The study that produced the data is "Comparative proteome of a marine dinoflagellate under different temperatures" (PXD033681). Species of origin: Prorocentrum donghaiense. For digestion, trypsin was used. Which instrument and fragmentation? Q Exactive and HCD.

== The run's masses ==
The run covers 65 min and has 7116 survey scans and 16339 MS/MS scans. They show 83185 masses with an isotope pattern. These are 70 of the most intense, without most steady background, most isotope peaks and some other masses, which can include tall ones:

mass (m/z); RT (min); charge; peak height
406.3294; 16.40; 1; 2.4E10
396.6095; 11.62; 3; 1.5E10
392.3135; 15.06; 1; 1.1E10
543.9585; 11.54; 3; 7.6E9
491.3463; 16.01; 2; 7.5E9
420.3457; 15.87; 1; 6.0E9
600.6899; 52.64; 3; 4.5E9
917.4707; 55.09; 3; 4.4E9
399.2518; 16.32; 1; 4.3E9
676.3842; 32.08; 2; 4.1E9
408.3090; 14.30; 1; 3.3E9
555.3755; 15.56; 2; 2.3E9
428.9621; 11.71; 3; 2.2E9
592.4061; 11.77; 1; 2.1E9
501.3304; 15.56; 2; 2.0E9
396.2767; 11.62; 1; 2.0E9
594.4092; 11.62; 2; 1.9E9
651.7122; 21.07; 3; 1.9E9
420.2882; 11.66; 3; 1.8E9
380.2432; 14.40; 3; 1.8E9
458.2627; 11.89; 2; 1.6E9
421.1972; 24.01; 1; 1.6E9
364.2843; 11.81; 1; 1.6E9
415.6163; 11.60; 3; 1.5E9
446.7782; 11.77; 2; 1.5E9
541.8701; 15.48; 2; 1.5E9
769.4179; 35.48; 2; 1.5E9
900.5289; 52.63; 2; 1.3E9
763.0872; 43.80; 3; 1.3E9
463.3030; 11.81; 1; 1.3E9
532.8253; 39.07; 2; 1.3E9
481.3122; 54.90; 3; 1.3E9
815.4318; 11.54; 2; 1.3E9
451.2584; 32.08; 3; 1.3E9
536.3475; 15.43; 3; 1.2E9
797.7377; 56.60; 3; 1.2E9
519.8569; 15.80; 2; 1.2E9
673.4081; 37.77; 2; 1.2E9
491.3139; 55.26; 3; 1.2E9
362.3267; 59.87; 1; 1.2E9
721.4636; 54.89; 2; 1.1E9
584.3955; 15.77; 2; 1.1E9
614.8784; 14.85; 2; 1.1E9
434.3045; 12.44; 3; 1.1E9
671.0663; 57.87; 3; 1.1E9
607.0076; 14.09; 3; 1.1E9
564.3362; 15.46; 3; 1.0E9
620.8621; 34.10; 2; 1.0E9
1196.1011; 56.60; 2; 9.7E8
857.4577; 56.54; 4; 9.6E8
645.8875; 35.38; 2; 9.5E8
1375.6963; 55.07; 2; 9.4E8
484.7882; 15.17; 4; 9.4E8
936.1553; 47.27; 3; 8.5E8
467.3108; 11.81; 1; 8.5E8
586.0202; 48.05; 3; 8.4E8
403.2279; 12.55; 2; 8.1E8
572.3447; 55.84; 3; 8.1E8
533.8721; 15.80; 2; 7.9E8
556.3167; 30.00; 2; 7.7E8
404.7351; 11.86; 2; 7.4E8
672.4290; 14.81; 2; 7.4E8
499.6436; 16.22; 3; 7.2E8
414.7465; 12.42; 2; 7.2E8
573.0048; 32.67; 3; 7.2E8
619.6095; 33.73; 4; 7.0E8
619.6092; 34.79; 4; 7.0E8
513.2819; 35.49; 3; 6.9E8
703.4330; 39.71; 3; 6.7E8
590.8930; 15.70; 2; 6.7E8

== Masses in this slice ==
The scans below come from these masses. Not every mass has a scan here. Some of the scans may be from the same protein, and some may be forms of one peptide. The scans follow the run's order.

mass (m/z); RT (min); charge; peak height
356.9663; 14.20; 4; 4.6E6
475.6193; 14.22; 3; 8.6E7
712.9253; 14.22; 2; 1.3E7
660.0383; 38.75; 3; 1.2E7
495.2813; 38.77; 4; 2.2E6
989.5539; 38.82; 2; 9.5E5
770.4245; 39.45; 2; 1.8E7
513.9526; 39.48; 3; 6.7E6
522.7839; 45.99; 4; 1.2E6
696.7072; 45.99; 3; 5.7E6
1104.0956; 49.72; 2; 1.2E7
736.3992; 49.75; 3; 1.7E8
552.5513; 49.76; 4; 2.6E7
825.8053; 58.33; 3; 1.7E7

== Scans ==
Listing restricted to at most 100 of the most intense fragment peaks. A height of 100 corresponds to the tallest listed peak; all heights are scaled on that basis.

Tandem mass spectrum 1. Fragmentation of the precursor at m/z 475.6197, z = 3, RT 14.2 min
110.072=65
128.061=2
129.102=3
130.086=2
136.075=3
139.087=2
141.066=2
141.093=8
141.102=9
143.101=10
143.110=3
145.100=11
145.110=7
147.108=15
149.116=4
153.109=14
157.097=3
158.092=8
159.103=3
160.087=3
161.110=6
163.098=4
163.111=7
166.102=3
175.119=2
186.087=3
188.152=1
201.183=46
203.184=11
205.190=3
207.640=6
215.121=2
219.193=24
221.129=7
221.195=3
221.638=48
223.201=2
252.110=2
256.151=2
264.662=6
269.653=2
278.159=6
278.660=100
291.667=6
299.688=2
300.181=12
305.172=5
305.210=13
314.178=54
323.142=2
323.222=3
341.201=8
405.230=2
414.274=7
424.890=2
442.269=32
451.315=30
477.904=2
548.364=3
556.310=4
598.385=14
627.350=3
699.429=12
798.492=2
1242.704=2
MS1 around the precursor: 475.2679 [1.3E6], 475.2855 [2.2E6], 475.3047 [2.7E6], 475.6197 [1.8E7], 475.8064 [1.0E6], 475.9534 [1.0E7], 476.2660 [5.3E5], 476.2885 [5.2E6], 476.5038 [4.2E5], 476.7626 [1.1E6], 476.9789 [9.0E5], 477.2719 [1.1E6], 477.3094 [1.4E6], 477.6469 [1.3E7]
Peak identities: 451.315 = y1+, 598.385 = y2+, 699.429 = y3+, 798.492 = y4+, 442.269 = b1+, 221.638 = b1++, 556.310 = b2+, 278.660 = b2++, 627.350 = b3+, 314.178 = b3++, 269.653 = b2-H2O++, 305.172 = b3-H2O++, 405.230 = b5-H2O++, 414.274 = a1+, 158.092 = internal-NA-CO, 186.087 = internal-NA, 110.072 = H immonium, 305.210 = tag ion
Proposed sequence: (itraq8)-HNAVTFK(itraq8) 95%

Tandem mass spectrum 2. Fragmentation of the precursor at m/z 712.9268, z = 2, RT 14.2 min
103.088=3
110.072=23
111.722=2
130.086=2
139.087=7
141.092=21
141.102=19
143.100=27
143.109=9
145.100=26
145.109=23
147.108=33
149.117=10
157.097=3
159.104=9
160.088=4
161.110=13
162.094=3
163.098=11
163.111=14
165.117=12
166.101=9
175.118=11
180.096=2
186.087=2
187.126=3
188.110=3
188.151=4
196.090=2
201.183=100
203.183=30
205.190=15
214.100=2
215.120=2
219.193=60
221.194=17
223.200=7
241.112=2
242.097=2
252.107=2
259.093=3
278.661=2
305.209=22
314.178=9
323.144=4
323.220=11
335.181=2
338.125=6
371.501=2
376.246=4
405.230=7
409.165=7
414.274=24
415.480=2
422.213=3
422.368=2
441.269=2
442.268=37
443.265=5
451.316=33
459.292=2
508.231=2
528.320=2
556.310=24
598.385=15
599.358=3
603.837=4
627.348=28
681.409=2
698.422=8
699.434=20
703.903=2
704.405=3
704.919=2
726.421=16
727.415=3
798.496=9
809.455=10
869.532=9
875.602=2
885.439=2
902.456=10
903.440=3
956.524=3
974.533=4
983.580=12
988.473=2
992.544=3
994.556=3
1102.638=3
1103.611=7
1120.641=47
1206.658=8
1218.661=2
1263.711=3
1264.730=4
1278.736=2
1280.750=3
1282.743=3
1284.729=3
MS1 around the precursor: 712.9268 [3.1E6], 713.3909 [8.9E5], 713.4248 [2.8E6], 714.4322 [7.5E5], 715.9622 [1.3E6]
Same neutral mass as scan 1, at another charge and at about the same time. Shared peaks include scan 1's b1+, b2+, b3+, y1+, y2+, y3+ and y4+.
Peak identities: 451.316 = y1+, 598.385 = y2+, 699.434 = y3+, 798.496 = y4+, 869.532 = y5+, 983.580 = y6+, 442.268 = b1+, 556.310 = b2+, 627.348 = b3+, 726.421 = b4+, 974.533 = b6+, 809.455 = b5-H2O+, 405.230 = b5-H2O++, 956.524 = b6-H2O+, 414.274 = a1+, 528.320 = a2+, 599.358 = a3+, 698.422 = a4+, 704.405 = parent-NH3++, 110.072 = H immonium, 305.209 = tag ion
Proposed sequence: (itraq8)-HNAVTFK(itraq8) 99%

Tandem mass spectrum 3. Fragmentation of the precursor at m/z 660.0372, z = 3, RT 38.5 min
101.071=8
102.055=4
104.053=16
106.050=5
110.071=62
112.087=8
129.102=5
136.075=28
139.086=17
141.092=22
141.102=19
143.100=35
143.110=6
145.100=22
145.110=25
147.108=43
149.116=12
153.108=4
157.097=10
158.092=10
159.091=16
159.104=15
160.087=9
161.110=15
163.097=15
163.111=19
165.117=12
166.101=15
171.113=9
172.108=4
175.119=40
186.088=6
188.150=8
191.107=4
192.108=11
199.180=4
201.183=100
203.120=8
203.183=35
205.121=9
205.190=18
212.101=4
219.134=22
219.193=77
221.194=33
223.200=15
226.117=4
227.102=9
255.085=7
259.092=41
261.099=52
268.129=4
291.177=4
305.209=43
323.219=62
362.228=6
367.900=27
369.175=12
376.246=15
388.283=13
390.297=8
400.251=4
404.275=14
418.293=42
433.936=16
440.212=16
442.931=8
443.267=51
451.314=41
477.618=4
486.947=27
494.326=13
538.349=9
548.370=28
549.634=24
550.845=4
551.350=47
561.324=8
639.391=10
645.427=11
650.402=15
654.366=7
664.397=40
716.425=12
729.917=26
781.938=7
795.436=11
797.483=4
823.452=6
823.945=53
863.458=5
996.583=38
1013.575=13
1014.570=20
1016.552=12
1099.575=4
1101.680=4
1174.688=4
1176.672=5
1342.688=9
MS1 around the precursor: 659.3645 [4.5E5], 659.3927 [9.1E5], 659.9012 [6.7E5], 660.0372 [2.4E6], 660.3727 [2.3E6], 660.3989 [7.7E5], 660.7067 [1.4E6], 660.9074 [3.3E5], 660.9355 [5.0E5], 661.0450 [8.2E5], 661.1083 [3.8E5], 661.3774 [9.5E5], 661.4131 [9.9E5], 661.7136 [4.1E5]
Peak identities: 106.050 = y1+, 219.134 = y2+, 418.293 = b1+, 494.326 = b3++, 1101.680 = b4+, 551.350 = b4++, 664.397 = b6++, 729.917 = b7++, 795.436 = b8++, 823.945 = b9++, 390.297 = a1+, 654.366 = parent-NH3+++, 102.055 = E immonium, 104.053 = M immonium, 110.071 = H immonium, 305.209 = tag ion
Proposed sequence: (itraq8)-IHK(itraq8)NPEMMGILS 95%

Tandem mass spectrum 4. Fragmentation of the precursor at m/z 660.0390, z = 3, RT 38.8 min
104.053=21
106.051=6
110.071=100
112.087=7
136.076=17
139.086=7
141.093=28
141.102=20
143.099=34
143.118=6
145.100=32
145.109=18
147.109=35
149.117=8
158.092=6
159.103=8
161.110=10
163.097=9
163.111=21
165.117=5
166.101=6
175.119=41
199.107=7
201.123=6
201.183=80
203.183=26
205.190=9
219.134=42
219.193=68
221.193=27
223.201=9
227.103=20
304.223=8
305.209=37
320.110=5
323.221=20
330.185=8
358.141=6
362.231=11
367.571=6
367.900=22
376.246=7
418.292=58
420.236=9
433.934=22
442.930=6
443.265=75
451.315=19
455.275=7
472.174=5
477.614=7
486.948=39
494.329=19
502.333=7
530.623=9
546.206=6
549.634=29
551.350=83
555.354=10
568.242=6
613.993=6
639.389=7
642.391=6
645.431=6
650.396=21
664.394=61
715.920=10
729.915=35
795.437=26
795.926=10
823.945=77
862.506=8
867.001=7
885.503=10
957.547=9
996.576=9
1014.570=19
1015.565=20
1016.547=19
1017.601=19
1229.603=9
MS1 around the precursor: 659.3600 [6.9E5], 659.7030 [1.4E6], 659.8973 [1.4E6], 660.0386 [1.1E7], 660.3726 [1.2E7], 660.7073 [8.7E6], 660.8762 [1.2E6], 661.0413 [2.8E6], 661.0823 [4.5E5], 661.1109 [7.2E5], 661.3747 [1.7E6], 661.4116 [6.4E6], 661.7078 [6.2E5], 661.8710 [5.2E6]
Same precursor as scan 3 and at about the same time. Shared peaks include scan 3's b3++, b4++, b6++, b7++, b8++, b9++, y1+ and y2+.
Peak identities: 106.051 = y1+, 219.134 = y2+, 418.292 = b1+, 555.354 = b2+, 494.329 = b3++, 551.350 = b4++, 664.394 = b6++, 729.915 = b7++, 795.437 = b8++, 823.945 = b9++, 201.123 = y2-H2O+, 320.110 = internal-MMG, 358.141 = internal-PEM, 546.206 = internal-PEMMG, 104.053 = M immonium, 110.071 = H immonium, 305.209 = tag ion
Proposed sequence: (itraq8)-IHK(itraq8)NPEMMGILS 99%

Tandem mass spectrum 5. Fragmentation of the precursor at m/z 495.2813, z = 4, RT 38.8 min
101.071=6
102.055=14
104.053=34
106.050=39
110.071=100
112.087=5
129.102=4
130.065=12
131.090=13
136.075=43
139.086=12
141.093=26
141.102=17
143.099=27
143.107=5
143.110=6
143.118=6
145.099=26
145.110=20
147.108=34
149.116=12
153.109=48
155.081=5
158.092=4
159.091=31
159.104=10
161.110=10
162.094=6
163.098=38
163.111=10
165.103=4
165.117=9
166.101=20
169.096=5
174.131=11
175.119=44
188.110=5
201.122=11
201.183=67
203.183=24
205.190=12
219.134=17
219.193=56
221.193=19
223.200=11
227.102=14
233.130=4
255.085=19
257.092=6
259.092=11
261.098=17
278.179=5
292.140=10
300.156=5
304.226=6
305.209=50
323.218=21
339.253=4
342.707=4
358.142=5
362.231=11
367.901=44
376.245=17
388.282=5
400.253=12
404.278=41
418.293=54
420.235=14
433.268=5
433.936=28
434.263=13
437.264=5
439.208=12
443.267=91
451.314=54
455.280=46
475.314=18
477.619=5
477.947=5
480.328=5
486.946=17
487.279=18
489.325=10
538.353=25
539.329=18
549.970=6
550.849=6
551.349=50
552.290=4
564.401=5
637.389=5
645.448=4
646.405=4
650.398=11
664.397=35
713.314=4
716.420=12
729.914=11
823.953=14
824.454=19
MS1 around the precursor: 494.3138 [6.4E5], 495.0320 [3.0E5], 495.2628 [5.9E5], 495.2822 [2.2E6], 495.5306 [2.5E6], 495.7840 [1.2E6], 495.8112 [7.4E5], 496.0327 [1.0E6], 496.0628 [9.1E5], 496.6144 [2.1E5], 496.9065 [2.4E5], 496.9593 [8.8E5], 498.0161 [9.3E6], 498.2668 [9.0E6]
The same neutral mass as scan 4, in a different charge state and at about the same time. Recurring here: that scan's b1+, b4++, b6++, b7++, b9++, y1+ and y2+.
Peak identities: 106.050 = y1+, 219.134 = y2+, 418.293 = b1+, 278.179 = b2++, 551.349 = b4++, 367.901 = b4+++, 400.253 = b5+++, 664.397 = b6++, 443.267 = b6+++, 729.914 = b7++, 486.946 = b7+++, 823.953 = b9++, 201.122 = y2-H2O+, 358.142 = internal-PEM, 102.055 = E immonium, 104.053 = M immonium, 110.071 = H immonium, 305.209 = tag ion, 487.279 = b7+++ M+1, 824.454 = b9++ M+1
Proposed sequence: (itraq8)-IHK(itraq8)NPEMMGILS 95%

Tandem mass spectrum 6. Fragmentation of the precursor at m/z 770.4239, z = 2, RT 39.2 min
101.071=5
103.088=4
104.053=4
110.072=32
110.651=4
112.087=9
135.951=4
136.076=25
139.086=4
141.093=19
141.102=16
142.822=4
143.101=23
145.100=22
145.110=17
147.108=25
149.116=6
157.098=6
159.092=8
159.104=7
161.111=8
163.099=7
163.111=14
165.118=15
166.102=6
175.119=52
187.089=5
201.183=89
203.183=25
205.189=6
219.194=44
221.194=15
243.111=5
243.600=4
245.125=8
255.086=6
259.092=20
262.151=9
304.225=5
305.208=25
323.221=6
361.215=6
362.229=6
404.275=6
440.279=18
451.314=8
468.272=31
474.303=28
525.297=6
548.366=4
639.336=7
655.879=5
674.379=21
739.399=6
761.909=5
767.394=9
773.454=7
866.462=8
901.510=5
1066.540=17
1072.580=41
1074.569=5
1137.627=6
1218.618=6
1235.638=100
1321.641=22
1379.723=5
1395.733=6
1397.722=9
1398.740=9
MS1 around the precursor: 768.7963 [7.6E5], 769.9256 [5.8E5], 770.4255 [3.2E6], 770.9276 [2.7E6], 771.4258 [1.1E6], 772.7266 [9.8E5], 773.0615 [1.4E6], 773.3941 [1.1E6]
Peak identities: 175.119 = y1+, 262.151 = y2+, 361.215 = y3+, 474.303 = y4+, 674.379 = y6+, 773.454 = y7+, 901.510 = y8+, 1072.580 = y10+, 468.272 = b1+, 525.297 = b2+, 639.336 = b3+, 767.394 = b4+, 866.462 = b5+, 1066.540 = b7+, 245.125 = y2-NH3+, 440.279 = a1+, 739.399 = a4+, 761.909 = parent-NH3++, 101.071 = Q immonium, 112.087 = R-NH3 immonium, 136.076 = Y immonium
Proposed sequence: (itraq8)-YGNQVAELVSR 99%

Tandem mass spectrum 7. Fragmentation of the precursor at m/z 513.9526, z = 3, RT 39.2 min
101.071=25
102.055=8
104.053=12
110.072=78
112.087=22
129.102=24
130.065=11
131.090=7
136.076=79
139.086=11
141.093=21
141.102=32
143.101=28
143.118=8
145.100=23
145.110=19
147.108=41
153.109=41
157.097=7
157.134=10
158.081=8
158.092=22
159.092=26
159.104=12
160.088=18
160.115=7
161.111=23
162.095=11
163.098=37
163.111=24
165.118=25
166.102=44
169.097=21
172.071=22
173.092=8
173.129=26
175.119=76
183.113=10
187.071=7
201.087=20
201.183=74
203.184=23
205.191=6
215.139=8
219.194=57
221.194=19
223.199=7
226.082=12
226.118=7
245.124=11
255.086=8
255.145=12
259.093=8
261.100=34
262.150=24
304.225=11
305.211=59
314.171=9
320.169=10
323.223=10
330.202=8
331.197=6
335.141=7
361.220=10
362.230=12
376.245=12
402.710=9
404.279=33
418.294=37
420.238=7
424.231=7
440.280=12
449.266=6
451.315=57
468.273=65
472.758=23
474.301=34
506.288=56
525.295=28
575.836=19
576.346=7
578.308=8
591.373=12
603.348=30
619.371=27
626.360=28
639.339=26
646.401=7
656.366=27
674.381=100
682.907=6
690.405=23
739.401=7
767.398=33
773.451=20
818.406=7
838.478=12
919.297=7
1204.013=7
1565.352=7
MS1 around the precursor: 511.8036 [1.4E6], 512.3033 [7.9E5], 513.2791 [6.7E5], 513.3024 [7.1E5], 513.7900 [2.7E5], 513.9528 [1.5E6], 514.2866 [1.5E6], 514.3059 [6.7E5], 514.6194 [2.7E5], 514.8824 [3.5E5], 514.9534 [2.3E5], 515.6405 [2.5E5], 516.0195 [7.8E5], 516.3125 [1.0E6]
The same neutral mass as scan 6, at another charge and at about the same time. Shared peaks include that scan's b3+, b4+, y1+, y2+, y3+, y4+, y6+ and y7+.
Peak identities: 175.119 = y1+, 262.150 = y2+, 361.220 = y3+, 474.301 = y4+, 603.348 = y5+, 674.381 = y6+, 773.451 = y7+, 468.273 = b1+, 525.295 = b2+, 639.339 = b3+, 767.398 = b4+, 158.092 = y1-NH3+, 245.124 = y2-NH3+, 656.366 = y6-H2O+, 440.280 = a1+, 739.401 = a4+, 314.171 = internal-AEL, 101.071 = Q immonium, 102.055 = E immonium, 112.087 = R-NH3 immonium, 136.076 = Y immonium, 305.211 = tag ion
Proposed sequence: (itraq8)-YGNQVAELVSR 99%

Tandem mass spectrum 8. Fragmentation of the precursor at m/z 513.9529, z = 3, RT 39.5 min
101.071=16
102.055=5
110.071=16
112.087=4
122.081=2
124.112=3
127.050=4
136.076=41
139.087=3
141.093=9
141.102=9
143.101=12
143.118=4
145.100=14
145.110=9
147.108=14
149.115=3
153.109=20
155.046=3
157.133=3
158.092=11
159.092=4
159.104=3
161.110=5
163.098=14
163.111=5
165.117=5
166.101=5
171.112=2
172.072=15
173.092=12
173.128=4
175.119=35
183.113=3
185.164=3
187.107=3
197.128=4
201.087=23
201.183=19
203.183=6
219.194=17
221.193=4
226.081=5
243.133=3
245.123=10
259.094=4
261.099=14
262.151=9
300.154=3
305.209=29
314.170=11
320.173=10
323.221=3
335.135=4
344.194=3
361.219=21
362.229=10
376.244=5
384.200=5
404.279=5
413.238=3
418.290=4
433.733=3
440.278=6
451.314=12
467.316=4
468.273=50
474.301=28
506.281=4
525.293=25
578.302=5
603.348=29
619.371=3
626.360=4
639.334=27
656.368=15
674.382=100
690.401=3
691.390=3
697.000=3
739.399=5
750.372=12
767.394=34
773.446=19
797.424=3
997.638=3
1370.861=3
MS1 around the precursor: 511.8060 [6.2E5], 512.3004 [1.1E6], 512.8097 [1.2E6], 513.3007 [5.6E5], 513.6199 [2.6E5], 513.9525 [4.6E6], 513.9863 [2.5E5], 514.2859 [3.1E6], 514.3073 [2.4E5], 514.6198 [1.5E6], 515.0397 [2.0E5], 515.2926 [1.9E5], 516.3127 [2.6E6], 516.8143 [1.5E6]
Same precursor as scan 7 and at about the same time. The peaks in common include that scan's b4+, y1+, y2+, y3+, y4+, y5+, y6+ and y7+.
Peak identities: 175.119 = y1+, 262.151 = y2+, 361.219 = y3+, 474.301 = y4+, 603.348 = y5+, 674.382 = y6+, 773.446 = y7+, 468.273 = b1+, 525.293 = b2+, 639.334 = b3+, 767.394 = b4+, 158.092 = y1-NH3+, 245.123 = y2-NH3+, 344.194 = y3-NH3+, 656.368 = y6-H2O+, 750.372 = b4-NH3+, 440.278 = a1+, 739.399 = a4+, 143.118 = internal-VA-CO, 171.112 = internal-VA, 172.072 = internal-GN, 173.092 = internal-AE-CO, 187.107 = internal-VS, 201.087 = internal-AE, 243.133 = internal-EL, 300.154 = internal-VAE, 314.170 = internal-AEL, 413.238 = internal-VAEL, 101.071 = Q immonium, 102.055 = E immonium, 112.087 = R-NH3 immonium, 136.076 = Y immonium, 305.209 = tag ion
Proposed sequence: (itraq8)-YGNQVAELVSR 99%

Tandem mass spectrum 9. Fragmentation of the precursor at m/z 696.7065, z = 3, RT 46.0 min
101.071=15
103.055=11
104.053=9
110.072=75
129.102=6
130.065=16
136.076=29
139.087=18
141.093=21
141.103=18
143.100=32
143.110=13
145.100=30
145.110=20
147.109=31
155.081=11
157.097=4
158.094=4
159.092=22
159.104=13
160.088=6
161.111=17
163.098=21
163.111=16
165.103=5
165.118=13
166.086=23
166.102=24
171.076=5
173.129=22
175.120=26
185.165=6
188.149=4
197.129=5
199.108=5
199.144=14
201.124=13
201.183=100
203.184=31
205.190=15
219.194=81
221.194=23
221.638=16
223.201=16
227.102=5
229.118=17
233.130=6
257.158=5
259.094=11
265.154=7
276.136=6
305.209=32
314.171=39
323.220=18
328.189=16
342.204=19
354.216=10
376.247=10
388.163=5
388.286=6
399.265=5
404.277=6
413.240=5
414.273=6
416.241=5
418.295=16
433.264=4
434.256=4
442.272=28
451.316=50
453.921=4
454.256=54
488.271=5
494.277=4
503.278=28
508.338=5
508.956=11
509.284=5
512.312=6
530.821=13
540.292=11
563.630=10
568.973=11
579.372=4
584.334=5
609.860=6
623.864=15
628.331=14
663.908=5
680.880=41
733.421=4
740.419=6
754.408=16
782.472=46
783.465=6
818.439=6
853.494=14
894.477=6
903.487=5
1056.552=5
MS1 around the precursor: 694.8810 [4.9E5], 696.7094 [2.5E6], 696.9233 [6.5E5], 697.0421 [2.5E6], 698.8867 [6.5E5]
Peak identities: 166.086 = y1+, 265.154 = y2+, 442.272 = b1+, 221.638 = b1++, 257.158 = b2++, 628.331 = b3+, 530.821 = b4++, 623.864 = b5++, 680.880 = b6++, 754.408 = b7++, 818.439 = b8++, 903.487 = b10-H2O++, 414.273 = a1+, 101.071 = Q immonium, 110.072 = H immonium, 159.092 = W immonium
Proposed sequence: (itraq8)-HADK(itraq8)WNFQSTVF 95%

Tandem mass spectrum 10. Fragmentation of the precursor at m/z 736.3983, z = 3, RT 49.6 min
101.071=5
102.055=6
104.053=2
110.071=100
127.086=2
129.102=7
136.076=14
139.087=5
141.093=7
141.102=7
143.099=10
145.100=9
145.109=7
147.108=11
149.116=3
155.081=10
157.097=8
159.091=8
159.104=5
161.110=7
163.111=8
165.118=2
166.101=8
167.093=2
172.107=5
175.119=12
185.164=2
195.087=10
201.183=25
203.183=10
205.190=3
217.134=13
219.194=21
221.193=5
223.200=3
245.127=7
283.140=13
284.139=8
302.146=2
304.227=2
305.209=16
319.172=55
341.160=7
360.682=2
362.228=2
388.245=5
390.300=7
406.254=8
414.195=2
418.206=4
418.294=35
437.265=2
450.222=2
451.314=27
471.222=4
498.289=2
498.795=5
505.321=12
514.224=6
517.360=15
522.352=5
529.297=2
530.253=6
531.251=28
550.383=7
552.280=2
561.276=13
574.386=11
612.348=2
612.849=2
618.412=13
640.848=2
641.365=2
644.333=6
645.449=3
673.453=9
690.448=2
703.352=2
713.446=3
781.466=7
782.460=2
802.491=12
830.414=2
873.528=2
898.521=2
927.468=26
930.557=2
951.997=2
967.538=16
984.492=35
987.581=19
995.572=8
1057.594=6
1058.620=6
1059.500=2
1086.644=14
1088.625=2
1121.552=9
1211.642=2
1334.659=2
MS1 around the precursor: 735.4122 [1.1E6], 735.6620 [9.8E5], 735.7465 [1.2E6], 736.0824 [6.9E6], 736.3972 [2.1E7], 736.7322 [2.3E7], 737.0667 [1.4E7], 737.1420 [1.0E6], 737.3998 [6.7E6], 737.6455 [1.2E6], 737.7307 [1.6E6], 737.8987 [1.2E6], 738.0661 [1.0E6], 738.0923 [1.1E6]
Peak identities: 175.119 = y1+, 319.172 = y3+, 531.251 = y5+, 644.333 = y6+, 830.414 = y7+, 927.468 = y8+, 984.492 = y9+, 1121.552 = y10+, 561.276 = y10++, 1334.659 = y13+, 703.352 = y14++, 418.294 = b1+, 517.360 = b2+, 574.386 = b3+, 673.453 = b4+, 802.491 = b5+, 873.528 = b6+, 930.557 = b7+, 987.581 = b8+, 1086.644 = b9+, 612.348 = b10++, 245.127 = y2-NH3+, 302.146 = y3-NH3+, 514.224 = y5-NH3+, 552.280 = y10-H2O++, 390.300 = a1+, 127.086 = internal-GP-CO, 129.102 = internal-VG-CO, 155.081 = internal-GP, 157.097 = internal-VG, 167.093 = internal-HG-CO, 195.087 = internal-HG, 284.139 = internal-PW, 341.160 = internal-GPW, 102.055 = E immonium, 110.071 = H immonium, 159.091 = W immonium, 612.849 = b10++ M+1
Proposed sequence: (itraq8)-IVGVEAGGVHGPWLPDGSR 99%

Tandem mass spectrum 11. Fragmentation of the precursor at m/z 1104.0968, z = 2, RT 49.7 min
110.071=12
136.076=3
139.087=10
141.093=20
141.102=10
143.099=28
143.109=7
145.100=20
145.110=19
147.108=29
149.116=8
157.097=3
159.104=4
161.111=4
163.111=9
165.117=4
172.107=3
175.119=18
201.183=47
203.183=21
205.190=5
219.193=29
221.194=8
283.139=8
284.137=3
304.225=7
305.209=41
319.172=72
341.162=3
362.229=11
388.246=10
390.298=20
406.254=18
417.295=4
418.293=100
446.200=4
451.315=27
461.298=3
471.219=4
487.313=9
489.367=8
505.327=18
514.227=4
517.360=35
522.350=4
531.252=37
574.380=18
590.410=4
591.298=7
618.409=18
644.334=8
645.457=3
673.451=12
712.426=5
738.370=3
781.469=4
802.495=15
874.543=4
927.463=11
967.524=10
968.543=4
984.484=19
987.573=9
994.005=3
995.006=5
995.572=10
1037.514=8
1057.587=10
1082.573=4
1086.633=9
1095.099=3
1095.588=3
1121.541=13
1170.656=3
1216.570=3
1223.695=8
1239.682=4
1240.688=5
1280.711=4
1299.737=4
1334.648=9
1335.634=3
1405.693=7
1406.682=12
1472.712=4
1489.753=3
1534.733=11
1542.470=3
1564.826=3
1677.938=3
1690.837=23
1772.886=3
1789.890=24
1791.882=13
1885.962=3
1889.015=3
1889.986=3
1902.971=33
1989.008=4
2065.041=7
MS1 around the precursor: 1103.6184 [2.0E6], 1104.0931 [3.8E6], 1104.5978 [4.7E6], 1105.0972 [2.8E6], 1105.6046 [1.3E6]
Same neutral mass as scan 10, in a different charge state and at about the same time. Recurring here: scan 10's y1+, y3+, y5+, y6+, y8+, y9+, y10+ and y13+.
Peak identities: 175.119 = y1+, 319.172 = y3+, 531.252 = y5+, 644.334 = y6+, 927.463 = y8+, 984.484 = y9+, 1121.541 = y10+, 1334.648 = y13+, 1405.693 = y14+, 1534.733 = y15+, 1690.837 = y17+, 1789.890 = y18+, 418.293 = b1+, 517.360 = b2+, 574.380 = b3+, 673.451 = b4+, 802.495 = b5+, 987.573 = b8+, 1086.633 = b9+, 1223.695 = b10+, 1280.711 = b11+, 1889.015 = b16+, 514.227 = y5-NH3+, 1772.886 = y18-NH3+, 390.298 = a1+, 489.367 = a2+, 645.457 = a4+, 1095.099 = parent-H2O++, 1095.588 = parent-NH3++, 157.097 = internal-VG, 284.137 = internal-PW, 341.162 = internal-GPW, 110.071 = H immonium, 305.209 = tag ion
Proposed sequence: (itraq8)-IVGVEAGGVHGPWLPDGSR 99%

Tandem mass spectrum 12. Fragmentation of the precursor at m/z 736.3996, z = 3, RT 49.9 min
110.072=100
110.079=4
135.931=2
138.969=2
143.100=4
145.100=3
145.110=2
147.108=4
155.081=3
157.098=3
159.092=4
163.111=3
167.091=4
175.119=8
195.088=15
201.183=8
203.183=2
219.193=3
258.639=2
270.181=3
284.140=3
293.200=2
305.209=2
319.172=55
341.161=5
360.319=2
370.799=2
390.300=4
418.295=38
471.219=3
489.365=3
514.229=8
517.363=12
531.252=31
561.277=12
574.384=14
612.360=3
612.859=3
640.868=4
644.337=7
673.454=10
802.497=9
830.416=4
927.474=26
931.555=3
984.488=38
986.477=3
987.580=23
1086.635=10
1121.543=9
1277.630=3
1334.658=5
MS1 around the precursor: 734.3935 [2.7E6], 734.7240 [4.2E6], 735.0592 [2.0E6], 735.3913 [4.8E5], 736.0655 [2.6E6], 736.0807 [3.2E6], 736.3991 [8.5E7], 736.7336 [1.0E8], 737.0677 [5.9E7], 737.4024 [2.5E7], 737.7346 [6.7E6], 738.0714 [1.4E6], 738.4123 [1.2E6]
Same neutral mass as scan 11, in a different charge state and at about the same time. The peaks in common include scan 11's y1+, y3+, y5+, y6+, y8+, y9+, y10+ and y13+.
Peak identities: 175.119 = y1+, 319.172 = y3+, 531.252 = y5+, 644.337 = y6+, 830.416 = y7+, 927.474 = y8+, 984.488 = y9+, 1121.543 = y10+, 561.277 = y10++, 1277.630 = y12+, 1334.658 = y13+, 418.295 = b1+, 517.363 = b2+, 574.384 = b3+, 673.454 = b4+, 802.497 = b5+, 987.580 = b8+, 1086.635 = b9+, 612.360 = b10++, 640.868 = b11++, 514.229 = y5-NH3+, 390.300 = a1+, 489.365 = a2+, 155.081 = internal-GP, 157.098 = internal-VG, 167.091 = internal-HG-CO, 195.088 = internal-HG, 284.140 = internal-PW, 341.161 = internal-GPW, 110.072 = H immonium, 159.092 = W immonium, 612.859 = b10++ M+1
Proposed sequence: (itraq8)-IVGVEAGGVHGPWLPDGSR 99%

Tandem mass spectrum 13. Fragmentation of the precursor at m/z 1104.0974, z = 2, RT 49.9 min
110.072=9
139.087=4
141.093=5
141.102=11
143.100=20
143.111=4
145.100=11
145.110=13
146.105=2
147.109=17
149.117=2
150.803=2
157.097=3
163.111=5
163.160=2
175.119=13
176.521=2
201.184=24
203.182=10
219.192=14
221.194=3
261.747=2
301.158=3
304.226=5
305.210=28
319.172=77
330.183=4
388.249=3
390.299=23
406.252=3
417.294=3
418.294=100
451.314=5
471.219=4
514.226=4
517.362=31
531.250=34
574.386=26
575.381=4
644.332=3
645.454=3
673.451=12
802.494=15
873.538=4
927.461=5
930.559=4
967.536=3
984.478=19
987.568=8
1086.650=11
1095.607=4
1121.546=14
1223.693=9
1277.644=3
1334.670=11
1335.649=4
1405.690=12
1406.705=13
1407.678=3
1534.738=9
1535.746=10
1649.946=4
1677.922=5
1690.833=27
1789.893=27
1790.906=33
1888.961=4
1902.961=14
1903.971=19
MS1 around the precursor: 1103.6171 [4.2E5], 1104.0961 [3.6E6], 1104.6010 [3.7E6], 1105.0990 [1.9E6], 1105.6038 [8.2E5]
The same precursor as scan 11 and at about the same time. The peaks in common include scan 11's y8+, y9+, y10+, y13+, y14+, y15+, y17+ and y18+.
Peak identities: 175.119 = y1+, 319.172 = y3+, 531.250 = y5+, 644.332 = y6+, 927.461 = y8+, 984.478 = y9+, 1121.546 = y10+, 1277.644 = y12+, 1334.670 = y13+, 1405.690 = y14+, 1534.738 = y15+, 1690.833 = y17+, 1789.893 = y18+, 418.294 = b1+, 517.362 = b2+, 574.386 = b3+, 673.451 = b4+, 802.494 = b5+, 873.538 = b6+, 930.559 = b7+, 987.568 = b8+, 1086.650 = b9+, 1223.693 = b10+, 301.158 = y3-H2O+, 514.226 = y5-NH3+, 390.299 = a1+, 645.454 = a4+, 157.097 = internal-VG, 110.072 = H immonium, 305.210 = tag ion, 1406.705 = y14+ M+1, 1535.746 = y15+ M+1, 1790.906 = y18+ M+1
Proposed sequence: (itraq8)-IVGVEAGGVHGPWLPDGSR 99%

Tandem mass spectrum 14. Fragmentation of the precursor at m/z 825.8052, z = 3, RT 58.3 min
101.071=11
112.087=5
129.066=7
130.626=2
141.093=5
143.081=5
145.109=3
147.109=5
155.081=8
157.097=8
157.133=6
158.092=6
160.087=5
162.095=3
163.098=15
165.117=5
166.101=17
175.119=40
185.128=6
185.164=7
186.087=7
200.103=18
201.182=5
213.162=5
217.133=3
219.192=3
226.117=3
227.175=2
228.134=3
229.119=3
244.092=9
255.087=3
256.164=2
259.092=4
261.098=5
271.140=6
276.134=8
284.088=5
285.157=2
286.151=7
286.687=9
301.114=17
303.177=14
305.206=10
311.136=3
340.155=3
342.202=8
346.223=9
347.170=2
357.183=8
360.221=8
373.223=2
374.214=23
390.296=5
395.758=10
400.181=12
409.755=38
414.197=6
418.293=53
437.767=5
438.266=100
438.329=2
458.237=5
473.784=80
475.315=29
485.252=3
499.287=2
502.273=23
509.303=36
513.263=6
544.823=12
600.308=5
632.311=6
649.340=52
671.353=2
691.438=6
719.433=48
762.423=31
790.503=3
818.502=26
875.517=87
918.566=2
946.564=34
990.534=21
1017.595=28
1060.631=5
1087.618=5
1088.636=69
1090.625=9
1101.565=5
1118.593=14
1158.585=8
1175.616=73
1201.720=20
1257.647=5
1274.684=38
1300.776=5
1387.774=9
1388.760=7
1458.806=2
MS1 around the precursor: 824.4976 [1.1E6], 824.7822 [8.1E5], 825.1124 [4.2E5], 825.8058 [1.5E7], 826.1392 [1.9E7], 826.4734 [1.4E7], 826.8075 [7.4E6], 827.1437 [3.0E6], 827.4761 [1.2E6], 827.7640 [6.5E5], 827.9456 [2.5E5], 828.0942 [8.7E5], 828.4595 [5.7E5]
Peak identities: no ion series assigned
Proposed sequence: unassigned

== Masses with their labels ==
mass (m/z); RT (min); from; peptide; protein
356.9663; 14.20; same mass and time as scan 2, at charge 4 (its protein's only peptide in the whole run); (itraq8)-HNAVTFK(itraq8); Uncharacterized protein (A0ABN9PS39) (rests on one peptide)
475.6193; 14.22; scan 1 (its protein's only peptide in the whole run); (itraq8)-HNAVTFK(itraq8); Uncharacterized protein (A0ABN9PS39) (rests on one peptide)
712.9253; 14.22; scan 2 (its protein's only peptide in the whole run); (itraq8)-HNAVTFK(itraq8); Uncharacterized protein (A0ABN9PS39) (rests on one peptide)
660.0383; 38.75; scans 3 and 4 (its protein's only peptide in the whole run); (itraq8)-IHK(itraq8)NPEMMGILS; Ankyrin repeat domain-containing protein (A0ABN9XYH0) (rests on one peptide)
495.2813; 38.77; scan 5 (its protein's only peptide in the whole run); (itraq8)-IHK(itraq8)NPEMMGILS; Ankyrin repeat domain-containing protein (A0ABN9XYH0) (rests on one peptide)
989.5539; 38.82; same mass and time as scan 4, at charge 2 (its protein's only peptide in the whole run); (itraq8)-IHK(itraq8)NPEMMGILS; Ankyrin repeat domain-containing protein (A0ABN9XYH0) (rests on one peptide)
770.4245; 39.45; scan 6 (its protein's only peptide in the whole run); (itraq8)-YGNQVAELVSR; ABC transporter domain-containing protein (A0ABN9UY55) (rests on one peptide)
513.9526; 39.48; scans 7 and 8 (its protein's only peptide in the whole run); (itraq8)-YGNQVAELVSR; ABC transporter domain-containing protein (A0ABN9UY55) (rests on one peptide)
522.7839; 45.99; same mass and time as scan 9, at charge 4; (itraq8)-HADK(itraq8)WNFQSTVF; Tryptophan synthase (A0ABN9S913)
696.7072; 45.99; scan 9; (itraq8)-HADK(itraq8)WNFQSTVF; Tryptophan synthase (A0ABN9S913)
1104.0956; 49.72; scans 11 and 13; (itraq8)-IVGVEAGGVHGPWLPDGSR; Tryptophan synthase (A0ABN9S913)
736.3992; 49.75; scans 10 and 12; (itraq8)-IVGVEAGGVHGPWLPDGSR; Tryptophan synthase (A0ABN9S913)
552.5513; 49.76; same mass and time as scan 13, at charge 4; (itraq8)-IVGVEAGGVHGPWLPDGSR; Tryptophan synthase (A0ABN9S913)
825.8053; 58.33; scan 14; unknown; -

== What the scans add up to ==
- Scans 9, 10, 11, 12 and 13: 2 peptides of Tryptophan synthase (PCOR1329_LOCUS27605, A0ABN9S913, Prorocentrum cordatum). These scans cover residues 310-321 and 567-585 of its 627 residues.